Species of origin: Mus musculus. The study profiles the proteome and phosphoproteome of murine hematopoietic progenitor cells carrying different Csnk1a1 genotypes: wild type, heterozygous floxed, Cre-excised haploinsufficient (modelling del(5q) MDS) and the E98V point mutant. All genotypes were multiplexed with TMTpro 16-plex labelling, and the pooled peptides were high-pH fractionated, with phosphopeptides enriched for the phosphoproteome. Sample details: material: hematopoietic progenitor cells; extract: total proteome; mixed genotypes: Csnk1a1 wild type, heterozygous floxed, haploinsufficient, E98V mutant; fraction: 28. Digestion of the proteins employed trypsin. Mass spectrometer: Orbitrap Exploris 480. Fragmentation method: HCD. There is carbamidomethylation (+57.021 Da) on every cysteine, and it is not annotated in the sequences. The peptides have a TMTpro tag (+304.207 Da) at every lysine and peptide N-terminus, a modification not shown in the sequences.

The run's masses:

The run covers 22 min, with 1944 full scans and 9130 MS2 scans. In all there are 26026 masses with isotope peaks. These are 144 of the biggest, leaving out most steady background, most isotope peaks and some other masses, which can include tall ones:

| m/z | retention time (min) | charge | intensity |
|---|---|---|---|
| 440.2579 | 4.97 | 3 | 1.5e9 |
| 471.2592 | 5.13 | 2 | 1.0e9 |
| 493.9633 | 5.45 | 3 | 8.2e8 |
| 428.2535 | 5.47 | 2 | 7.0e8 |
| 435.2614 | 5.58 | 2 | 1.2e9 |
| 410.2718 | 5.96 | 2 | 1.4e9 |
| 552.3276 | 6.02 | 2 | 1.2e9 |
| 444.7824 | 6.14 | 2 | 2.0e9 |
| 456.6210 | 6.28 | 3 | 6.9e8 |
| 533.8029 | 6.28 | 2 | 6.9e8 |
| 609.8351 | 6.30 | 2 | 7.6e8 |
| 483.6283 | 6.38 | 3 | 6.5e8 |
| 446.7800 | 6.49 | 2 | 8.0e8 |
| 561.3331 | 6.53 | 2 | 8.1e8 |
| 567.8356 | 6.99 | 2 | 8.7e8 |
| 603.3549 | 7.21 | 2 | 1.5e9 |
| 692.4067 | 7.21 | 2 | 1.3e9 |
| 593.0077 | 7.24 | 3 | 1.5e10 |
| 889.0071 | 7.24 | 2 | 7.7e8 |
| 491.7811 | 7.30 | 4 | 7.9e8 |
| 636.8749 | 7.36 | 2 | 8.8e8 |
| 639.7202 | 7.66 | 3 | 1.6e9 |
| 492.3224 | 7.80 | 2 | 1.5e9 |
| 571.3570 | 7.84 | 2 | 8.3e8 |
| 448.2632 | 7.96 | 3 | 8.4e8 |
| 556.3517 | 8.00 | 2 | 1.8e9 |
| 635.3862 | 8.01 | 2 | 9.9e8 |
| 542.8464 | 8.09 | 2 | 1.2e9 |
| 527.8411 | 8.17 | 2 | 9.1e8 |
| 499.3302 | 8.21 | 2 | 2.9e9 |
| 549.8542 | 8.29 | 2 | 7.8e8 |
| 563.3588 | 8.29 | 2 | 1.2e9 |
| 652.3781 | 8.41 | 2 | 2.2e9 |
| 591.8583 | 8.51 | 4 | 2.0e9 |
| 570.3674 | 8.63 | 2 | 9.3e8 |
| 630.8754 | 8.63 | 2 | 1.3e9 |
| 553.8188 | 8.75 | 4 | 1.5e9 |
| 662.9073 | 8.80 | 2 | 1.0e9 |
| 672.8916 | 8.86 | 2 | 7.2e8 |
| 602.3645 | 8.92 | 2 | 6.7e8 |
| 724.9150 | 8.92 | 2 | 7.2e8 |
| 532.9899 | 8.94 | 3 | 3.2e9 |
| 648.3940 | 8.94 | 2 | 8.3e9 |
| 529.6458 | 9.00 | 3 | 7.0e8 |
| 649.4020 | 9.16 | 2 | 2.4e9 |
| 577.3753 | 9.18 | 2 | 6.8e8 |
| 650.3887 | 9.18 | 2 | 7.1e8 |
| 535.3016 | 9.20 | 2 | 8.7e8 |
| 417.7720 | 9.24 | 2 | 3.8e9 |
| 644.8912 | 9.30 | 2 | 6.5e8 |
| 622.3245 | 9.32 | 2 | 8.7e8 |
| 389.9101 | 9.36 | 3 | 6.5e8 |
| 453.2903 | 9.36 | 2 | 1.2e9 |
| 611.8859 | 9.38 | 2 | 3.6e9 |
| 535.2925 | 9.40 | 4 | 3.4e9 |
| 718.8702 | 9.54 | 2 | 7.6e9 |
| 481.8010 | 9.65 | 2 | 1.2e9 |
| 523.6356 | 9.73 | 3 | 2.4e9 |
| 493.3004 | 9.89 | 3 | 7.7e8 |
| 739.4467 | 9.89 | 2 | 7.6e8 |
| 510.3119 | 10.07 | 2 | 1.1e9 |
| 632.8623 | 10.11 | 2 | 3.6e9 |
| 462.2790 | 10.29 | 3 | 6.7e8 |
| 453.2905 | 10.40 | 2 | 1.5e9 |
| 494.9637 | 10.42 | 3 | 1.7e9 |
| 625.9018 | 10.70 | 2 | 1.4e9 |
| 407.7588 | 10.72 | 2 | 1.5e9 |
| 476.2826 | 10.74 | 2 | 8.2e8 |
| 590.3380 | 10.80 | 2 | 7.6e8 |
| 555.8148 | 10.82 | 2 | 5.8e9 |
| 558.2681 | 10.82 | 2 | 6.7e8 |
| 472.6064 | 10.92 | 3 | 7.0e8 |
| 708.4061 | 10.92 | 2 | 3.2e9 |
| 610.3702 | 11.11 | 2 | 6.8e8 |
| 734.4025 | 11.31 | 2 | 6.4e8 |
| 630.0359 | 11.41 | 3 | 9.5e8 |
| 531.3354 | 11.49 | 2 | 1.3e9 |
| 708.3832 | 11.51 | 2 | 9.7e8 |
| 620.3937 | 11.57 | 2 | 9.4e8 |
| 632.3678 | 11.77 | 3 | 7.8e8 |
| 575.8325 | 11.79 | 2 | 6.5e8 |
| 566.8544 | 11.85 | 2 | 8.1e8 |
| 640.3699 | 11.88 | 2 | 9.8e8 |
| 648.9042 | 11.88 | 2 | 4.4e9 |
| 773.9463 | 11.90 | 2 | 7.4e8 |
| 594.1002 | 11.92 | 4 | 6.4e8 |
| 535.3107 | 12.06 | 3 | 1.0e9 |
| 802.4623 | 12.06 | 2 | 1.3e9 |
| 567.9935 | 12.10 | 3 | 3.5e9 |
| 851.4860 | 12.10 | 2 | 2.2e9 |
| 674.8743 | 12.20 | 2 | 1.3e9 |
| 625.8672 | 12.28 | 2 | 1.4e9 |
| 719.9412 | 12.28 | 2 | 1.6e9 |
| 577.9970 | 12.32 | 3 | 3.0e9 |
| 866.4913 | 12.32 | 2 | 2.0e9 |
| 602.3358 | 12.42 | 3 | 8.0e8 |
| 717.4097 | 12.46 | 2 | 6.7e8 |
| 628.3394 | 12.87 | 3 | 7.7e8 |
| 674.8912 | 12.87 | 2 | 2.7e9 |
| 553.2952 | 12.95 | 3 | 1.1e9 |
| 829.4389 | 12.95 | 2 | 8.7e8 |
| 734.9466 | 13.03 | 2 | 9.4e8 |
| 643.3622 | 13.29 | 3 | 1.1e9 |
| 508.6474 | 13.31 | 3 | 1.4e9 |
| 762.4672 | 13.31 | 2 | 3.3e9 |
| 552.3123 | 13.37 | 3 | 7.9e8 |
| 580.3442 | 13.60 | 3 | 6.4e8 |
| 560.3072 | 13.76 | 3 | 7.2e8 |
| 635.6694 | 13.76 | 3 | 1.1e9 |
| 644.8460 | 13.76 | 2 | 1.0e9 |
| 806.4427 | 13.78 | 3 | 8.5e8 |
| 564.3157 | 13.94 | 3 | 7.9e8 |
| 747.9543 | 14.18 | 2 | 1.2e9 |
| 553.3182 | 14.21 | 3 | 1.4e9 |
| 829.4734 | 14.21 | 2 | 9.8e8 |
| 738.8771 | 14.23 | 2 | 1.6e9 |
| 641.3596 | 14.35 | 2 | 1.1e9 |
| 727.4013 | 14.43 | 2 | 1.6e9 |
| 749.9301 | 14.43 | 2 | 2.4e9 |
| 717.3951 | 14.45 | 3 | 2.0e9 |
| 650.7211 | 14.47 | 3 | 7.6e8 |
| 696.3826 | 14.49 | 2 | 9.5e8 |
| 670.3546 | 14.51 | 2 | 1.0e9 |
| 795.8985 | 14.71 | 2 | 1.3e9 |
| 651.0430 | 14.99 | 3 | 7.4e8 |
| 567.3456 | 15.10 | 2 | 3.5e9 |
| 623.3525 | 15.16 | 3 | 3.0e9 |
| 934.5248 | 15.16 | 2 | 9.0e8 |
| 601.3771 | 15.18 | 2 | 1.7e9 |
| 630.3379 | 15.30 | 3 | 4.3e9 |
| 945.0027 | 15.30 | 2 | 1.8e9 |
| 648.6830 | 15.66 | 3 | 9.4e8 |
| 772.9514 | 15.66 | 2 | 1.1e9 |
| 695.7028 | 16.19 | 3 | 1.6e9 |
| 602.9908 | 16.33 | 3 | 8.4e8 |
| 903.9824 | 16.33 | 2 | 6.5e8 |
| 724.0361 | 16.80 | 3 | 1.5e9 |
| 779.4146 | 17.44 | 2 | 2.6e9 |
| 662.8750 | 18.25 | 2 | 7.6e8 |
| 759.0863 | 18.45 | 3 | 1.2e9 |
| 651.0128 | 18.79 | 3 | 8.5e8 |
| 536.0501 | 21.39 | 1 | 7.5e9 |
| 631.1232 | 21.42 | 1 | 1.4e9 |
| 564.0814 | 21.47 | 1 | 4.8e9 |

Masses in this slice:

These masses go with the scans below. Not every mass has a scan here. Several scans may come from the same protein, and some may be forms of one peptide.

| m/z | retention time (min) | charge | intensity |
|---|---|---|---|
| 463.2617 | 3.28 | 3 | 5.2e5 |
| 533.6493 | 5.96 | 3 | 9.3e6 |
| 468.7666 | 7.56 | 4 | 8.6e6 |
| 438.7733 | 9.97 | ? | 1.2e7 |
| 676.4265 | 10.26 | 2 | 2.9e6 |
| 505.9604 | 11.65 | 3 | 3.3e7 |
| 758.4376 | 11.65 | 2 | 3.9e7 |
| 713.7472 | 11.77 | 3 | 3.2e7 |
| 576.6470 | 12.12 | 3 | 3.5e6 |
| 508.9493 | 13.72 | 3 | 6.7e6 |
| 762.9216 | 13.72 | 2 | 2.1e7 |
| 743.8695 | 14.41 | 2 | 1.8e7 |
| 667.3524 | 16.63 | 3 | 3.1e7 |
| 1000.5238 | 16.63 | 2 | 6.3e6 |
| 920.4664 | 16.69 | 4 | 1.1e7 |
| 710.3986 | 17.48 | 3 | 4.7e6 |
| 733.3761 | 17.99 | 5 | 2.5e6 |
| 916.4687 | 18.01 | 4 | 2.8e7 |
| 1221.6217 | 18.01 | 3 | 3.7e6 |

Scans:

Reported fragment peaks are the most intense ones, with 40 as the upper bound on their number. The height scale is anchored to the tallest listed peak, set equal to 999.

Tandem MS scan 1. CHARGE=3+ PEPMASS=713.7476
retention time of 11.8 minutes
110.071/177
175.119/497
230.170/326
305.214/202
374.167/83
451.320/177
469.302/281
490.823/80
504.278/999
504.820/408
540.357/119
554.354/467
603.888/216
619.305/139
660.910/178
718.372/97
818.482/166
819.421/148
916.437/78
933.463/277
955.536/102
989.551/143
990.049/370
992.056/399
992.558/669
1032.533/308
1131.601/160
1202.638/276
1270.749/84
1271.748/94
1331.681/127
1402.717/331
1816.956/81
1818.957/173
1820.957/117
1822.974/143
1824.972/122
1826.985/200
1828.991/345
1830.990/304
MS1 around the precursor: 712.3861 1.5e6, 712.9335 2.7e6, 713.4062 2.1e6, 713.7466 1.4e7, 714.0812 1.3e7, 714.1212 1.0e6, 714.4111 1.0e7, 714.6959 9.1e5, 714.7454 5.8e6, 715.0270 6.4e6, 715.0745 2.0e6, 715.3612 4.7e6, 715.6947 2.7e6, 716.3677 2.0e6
Top hit: KAEAVVNTVDISER, probability 99%
Fragment matches:
- 175.12: y1
- 305.21: cleaved tag
- 374.17: y3-NH3
- 469.30: b3++
- 504.28: y4
- 504.82: b4++
- 554.35: b5++
- 603.89: b6++
- 619.31: y5
- 660.91: b7++
- 718.37: y6
- 818.48: b10++
- 819.42: y7
- 916.44: y8-NH3
- 933.46: y8
- 1032.53: y9
- 1131.60: y10
- 1202.64: y11
- 1331.68: y12
- 1402.72: y13

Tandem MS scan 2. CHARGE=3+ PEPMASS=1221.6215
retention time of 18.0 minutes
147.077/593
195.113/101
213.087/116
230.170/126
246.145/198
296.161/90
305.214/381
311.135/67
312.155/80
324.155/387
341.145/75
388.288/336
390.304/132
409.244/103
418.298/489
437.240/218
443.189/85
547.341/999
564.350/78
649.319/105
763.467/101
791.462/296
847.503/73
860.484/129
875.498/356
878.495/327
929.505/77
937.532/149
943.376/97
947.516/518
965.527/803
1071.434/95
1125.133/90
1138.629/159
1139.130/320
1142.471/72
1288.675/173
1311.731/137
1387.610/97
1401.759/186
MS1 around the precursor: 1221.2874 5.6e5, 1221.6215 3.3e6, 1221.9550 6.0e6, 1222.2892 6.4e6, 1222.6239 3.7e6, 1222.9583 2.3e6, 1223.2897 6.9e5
Top hit: IEPFSSPPELPDVMKPQDSGGSANEQAVQ, probability 90%
Fragment matches:
- 147.08: y1
- 195.11: internal PP
- 213.09: internal PD
- 246.15: y2
- 305.21: cleaved tag
- 312.16: internal PDV
- 324.16: internal PPE
- 341.15: internal PQD
- 390.30: a1
- 418.30: b1
- 437.24: internal PPEL
- 443.19: internal ANEQ
- 547.34: b2
- 564.35: internal MK
- 649.32: internal PPELPD
- 763.47: a4
- 791.46: b4
- 860.48: b5-H2O
- 875.50: internal PDVMK
- 878.50: b5
- 937.53: a6
- 947.52: b6-H2O
- 965.53: b6
- 1138.63: b15++
- 1139.13: b15++ isotope
- 1288.68: b9
- 1387.61: y14
- 1401.76: b10

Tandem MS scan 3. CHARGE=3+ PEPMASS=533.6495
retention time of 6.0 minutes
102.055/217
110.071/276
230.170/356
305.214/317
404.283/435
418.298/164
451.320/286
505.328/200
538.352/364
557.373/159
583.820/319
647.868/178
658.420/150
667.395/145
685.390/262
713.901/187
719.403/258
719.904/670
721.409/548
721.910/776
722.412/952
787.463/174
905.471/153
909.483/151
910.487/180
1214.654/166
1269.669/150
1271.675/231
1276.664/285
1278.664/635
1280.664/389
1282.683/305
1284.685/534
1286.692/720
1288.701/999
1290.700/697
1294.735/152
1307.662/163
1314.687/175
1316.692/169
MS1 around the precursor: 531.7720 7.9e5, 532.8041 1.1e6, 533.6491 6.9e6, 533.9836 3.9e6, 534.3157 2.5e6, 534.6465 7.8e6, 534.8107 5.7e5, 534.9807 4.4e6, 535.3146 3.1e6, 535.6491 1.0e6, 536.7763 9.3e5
Top hit: IRTEQESK, probability 85%; alternatively none of these, probability 15%
Fragment matches:
- 102.06: imm. E
- 305.21: cleaved tag
- 418.30: b1
- 451.32: y1
- 538.35: y2
- 557.37: b2-NH3
- 658.42: b3-NH3
- 667.40: y3
- 787.46: b4-NH3

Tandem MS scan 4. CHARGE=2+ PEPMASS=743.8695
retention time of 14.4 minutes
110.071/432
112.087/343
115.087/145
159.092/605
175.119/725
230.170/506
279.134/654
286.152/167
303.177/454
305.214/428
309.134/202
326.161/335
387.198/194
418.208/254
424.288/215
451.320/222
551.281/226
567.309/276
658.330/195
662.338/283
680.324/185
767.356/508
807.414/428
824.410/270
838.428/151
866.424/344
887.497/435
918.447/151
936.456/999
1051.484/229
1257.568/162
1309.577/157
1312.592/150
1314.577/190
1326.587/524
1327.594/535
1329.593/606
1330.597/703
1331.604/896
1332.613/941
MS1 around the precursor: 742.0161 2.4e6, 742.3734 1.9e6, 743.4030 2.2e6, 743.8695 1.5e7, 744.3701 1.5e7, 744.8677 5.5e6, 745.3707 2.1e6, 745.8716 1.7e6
Top hit: MDESVWRPY, probability 99%
Fragment matches:
- 112.09: imm. R-NH3
- 159.09: imm. W
- 279.13: y2
- 305.21: cleaved tag
- 418.21: y3-NH3
- 551.28: b2
- 680.32: b3
- 767.36: b4
- 807.41: y6
- 838.43: a5
- 866.42: b5
- 918.45: y7-H2O
- 936.46: y7
- 1051.48: y8

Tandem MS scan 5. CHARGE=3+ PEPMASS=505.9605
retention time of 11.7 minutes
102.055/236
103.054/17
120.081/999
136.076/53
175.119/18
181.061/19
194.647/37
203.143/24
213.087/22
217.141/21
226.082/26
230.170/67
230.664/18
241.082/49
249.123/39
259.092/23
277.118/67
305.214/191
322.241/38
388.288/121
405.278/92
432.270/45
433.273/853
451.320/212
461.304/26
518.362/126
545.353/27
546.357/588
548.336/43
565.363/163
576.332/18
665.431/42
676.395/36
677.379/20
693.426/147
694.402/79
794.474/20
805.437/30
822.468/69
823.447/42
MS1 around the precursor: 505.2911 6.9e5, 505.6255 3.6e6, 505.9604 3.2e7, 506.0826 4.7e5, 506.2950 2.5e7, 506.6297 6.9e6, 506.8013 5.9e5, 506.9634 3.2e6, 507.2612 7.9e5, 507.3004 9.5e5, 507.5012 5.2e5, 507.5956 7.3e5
Top hit: QIFEENK, probability 99%
Fragment matches:
- 102.06: imm. E
- 120.08: imm. F
- 241.08: internal EE-H2O
- 249.12: internal FE-CO
- 259.09: internal EE
- 277.12: internal FE
- 305.21: cleaved tag
- 405.28: a1
- 433.27: b1
- 451.32: y1
- 518.36: a2
- 546.36: b2
- 548.34: y2-NH3
- 565.36: y2
- 665.43: a3
- 676.40: b3-NH3
- 677.38: y3-NH3
- 693.43: b3
- 694.40: y3
- 794.47: a4
- 805.44: b4-NH3
- 822.47: b4
- 823.45: y4

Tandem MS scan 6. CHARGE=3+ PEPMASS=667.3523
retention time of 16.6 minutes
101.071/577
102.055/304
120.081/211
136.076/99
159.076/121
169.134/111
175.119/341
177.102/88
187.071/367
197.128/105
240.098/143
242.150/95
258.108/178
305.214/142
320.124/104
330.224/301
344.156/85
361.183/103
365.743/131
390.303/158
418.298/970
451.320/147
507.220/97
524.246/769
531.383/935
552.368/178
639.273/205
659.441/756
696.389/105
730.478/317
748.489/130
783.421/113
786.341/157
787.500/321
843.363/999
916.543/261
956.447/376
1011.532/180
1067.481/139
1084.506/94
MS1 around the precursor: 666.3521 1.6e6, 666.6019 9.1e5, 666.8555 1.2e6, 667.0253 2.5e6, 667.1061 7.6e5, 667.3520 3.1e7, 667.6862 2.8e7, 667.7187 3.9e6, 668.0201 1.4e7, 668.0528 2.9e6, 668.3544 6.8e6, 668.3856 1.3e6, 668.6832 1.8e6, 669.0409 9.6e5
Top hit: LIQAGEQLGFDYGER, probability 99%
Fragment matches:
- 101.07: imm. Q
- 102.06: imm. E
- 120.08: imm. F
- 136.08: imm. Y
- 159.08: internal GE-CO
- 175.12: y1
- 187.07: internal GE
- 240.10: internal EQ-H2O
- 242.15: internal IQ
- 258.11: internal EQ
- 305.21: cleaved tag
- 320.12: internal GFD
- 344.16: y3-NH3
- 361.18: y3
- 390.30: a1
- 418.30: b1
- 507.22: y4-NH3
- 524.25: y4
- 531.38: b2
- 639.27: y5
- 659.44: b3
- 730.48: b4
- 786.34: y6
- 787.50: b5
- 843.36: y7
- 916.54: b6
- 956.45: y8
- 1067.48: y9-NH3
- 1084.51: y9

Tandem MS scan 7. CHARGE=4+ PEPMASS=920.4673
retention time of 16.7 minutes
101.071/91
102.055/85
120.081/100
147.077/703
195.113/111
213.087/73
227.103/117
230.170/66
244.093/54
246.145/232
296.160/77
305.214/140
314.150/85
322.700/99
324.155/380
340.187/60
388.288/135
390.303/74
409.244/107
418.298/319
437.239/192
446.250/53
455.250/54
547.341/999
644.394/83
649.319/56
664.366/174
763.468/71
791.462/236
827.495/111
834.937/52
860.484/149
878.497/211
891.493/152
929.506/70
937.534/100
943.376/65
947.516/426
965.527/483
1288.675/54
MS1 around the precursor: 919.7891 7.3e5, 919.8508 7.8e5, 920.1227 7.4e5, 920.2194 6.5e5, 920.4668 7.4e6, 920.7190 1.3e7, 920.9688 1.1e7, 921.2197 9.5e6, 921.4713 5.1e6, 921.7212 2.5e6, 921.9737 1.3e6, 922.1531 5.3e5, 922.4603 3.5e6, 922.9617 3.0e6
Against scan 2, this peptide measures about 16.00 Da heavier. Recurring here: scan 2's b1, b2, b4, b5, b6, b9, y1 and y2.
Top hit: IEPFSSPPELPDVM(ox)KPQDSGGSANEQAVQ, probability 90%
Fragment matches:
- 101.07: imm. Q
- 102.06: imm. E
- 120.08: imm. F
- 147.08: y1
- 195.11: internal PP
- 213.09: internal PD
- 227.10: internal EP
- 244.09: internal QD
- 246.15: y2
- 305.21: cleaved tag
- 324.16: internal PPE
- 340.19: internal PEL
- 390.30: a1
- 418.30: b1
- 437.24: internal PPEL
- 547.34: b2
- 644.39: b3
- 649.32: internal PPELPD
- 763.47: a4
- 791.46: b4
- 860.48: b5-H2O
- 878.50: b5
- 891.49: internal PDVM(ox)K
- 937.53: a6
- 947.52: b6-H2O
- 965.53: b6
- 1288.68: b9

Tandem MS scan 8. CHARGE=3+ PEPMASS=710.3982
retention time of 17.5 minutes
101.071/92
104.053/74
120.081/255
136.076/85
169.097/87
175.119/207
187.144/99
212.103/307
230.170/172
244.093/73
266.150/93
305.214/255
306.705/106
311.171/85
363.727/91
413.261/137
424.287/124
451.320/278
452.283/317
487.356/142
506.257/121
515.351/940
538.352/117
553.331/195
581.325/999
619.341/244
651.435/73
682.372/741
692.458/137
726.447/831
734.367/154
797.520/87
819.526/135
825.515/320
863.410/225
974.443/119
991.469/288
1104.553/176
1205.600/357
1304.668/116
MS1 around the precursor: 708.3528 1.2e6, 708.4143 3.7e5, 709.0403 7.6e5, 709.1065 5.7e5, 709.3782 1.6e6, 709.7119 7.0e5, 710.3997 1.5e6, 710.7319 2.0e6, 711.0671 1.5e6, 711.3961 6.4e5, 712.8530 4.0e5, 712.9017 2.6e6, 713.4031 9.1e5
Top hit: PLPNVVTLQEDITTER, probability 99%
Fragment matches:
- 101.07: imm. Q
- 175.12: y1
- 212.10: internal PN
- 305.21: cleaved tag
- 311.17: internal PNV
- 487.36: a2
- 506.26: y4
- 515.35: b2
- 619.34: y5
- 726.45: b4
- 734.37: y6
- 797.52: a5
- 825.52: b5
- 863.41: y7
- 974.44: y8-NH3
- 991.47: y8
- 1104.55: y9
- 1205.60: y10
- 1304.67: y11

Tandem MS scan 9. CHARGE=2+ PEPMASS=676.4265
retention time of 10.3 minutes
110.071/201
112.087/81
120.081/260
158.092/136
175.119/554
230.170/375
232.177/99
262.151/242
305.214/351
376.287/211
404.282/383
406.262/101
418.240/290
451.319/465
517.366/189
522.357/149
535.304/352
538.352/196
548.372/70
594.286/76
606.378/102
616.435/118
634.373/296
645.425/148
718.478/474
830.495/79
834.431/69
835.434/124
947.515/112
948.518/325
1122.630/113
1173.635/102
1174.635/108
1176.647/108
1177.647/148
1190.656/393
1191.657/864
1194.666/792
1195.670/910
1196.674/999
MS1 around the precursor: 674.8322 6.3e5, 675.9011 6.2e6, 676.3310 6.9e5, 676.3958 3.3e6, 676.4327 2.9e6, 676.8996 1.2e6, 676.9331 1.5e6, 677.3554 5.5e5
Top hit: TEVPVAK, probability 98%
Fragment matches:
- 305.21: cleaved tag
- 406.26: b1
- 451.32: y1
- 522.36: y2
- 535.30: b2
- 606.38: a3
- 634.37: b3
- 718.48: y4
- 830.50: b5

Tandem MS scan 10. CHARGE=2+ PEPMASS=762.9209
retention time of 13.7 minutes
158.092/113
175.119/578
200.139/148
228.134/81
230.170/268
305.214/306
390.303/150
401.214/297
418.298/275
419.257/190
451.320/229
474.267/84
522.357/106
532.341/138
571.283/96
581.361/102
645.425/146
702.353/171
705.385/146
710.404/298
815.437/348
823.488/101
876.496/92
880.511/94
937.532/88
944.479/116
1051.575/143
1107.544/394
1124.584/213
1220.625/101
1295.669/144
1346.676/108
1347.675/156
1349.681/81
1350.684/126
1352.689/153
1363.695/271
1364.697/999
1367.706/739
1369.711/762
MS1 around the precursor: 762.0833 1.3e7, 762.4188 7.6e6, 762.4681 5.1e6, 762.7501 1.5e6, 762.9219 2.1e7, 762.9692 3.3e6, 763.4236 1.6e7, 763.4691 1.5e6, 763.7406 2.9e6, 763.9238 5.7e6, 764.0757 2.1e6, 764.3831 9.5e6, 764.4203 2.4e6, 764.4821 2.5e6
Top hit: LYEIGGNIGER, probability 99%
Fragment matches:
- 158.09: y1-NH3
- 175.12: y1
- 228.13: internal IGG
- 305.21: cleaved tag
- 390.30: a1
- 418.30: b1
- 474.27: y4
- 571.28: y5-NH3
- 581.36: b2
- 702.35: y7
- 710.40: b3
- 815.44: y8
- 823.49: b4
- 880.51: b5
- 937.53: b6
- 944.48: y9
- 1051.58: b7
- 1107.54: y10

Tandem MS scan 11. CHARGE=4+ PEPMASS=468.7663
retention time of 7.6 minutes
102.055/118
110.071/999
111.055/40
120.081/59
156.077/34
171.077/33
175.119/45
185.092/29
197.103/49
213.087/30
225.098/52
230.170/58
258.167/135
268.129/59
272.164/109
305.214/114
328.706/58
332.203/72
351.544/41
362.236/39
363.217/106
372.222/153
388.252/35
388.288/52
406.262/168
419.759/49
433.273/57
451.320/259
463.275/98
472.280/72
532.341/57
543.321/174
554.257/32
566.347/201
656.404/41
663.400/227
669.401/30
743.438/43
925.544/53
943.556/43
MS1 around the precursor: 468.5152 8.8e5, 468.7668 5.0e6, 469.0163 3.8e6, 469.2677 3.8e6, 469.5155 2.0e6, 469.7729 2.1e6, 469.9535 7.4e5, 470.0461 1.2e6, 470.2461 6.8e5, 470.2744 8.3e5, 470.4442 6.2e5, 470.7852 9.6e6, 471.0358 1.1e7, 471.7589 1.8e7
Top hit: THLSLSHEPDK, probability 99%
Fragment matches:
- 102.06: imm. E
- 110.07: imm. H
- 185.09: internal PD-CO
- 197.10: internal SH-CO
- 213.09: internal PD
- 225.10: internal SH
- 272.16: b2++
- 305.21: cleaved tag
- 328.71: b3++
- 332.20: y3++
- 363.22: b4-H2O++
- 372.22: b4++
- 406.26: b1
- 419.76: b5-H2O++
- 451.32: y1
- 463.28: b6-H2O++
- 472.28: b6++
- 543.32: b2
- 566.35: y2
- 656.40: b3
- 663.40: y3
- 743.44: b4
- 925.54: b6-H2O
- 943.56: b6

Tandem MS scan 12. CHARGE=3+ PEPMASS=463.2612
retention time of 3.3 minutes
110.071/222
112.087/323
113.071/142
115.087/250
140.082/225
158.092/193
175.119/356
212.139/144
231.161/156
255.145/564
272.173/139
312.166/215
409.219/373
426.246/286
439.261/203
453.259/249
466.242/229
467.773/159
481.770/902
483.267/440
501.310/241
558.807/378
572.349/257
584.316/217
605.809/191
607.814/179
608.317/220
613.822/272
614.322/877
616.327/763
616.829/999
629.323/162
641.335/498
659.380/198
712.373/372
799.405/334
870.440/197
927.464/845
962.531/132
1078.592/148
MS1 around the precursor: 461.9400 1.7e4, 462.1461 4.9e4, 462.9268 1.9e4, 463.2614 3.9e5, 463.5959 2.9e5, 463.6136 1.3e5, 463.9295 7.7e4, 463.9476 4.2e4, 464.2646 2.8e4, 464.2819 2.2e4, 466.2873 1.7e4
Top hit: RGASAGTGPGPR, probability 99%
Fragment matches:
- 112.09: imm. R-NH3
- 158.09: y1-NH3
- 175.12: y1
- 231.16: b1++
- 255.15: y2-NH3
- 272.17: y2
- 312.17: y3-NH3
- 409.22: y4-NH3
- 426.25: y4
- 453.26: b7++
- 466.24: y5-NH3
- 481.77: b8++
- 483.27: y5
- 501.31: b2-NH3
- 558.81: b10++
- 572.35: b3-NH3
- 584.32: y6
- 641.34: y7
- 659.38: b4-NH3
- 712.37: y8
- 799.41: y9
- 870.44: y10
- 927.46: y11
- 962.53: b8

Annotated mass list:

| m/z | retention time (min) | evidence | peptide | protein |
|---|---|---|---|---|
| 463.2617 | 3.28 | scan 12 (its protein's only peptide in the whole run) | RGASAGTGPGPR | Ptpn18 (rests on one peptide) |
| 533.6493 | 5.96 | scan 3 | IRTEQESK | Itsn2 |
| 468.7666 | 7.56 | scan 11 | THLSLSHEPDK | Mthfd1l |
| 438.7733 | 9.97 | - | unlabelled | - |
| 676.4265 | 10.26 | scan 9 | TEVPVAK | Itsn2 |
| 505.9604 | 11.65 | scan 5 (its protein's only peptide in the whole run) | QIFEENK | Tmem208 (rests on one peptide) |
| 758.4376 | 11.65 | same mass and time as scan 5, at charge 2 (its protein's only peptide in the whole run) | QIFEENK | Tmem208 (rests on one peptide) |
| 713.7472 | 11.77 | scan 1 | KAEAVVNTVDISER | Ftsj3 |
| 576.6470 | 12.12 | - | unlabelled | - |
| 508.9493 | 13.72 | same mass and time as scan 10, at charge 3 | LYEIGGNIGER | Arhgap18 |
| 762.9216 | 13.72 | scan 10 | LYEIGGNIGER | Arhgap18 |
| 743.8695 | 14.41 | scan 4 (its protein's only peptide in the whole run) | MDESVWRPY | Runx2 (rests on one peptide) |
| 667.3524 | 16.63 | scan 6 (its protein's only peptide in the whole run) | LIQAGEQLGFDYGER | Ehmt1 (rests on one peptide) |
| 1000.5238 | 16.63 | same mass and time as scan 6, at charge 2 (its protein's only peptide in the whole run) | LIQAGEQLGFDYGER | Ehmt1 (rests on one peptide) |
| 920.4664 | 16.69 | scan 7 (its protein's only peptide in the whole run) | IEPFSSPPELPDVM(ox)KPQDSGGSANEQAVQ | Elob (rests on one peptide) |
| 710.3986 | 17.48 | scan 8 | PLPNVVTLQEDITTER | Ftsj3 |
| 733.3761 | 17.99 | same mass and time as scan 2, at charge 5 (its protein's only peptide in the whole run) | IEPFSSPPELPDVMKPQDSGGSANEQAVQ | Elob (rests on one peptide) |
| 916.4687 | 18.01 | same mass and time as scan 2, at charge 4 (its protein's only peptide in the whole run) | IEPFSSPPELPDVMKPQDSGGSANEQAVQ | Elob (rests on one peptide) |
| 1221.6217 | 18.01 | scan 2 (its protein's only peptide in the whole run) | IEPFSSPPELPDVMKPQDSGGSANEQAVQ | Elob (rests on one peptide) |

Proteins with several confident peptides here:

- Scans 1 and 8: 2 peptides of pre-rRNA 2'-O-ribose RNA methyltransferase FTSJ3 (Ftsj3, Q9DBE9). These scans cover residues 82-97 and 754-767 of its 838 residues.
- Scans 3 and 9: 2 peptides of Intersectin-2 (Itsn2, Q9Z0R6). These scans cover residues 1613-1627 of its 1659 residues.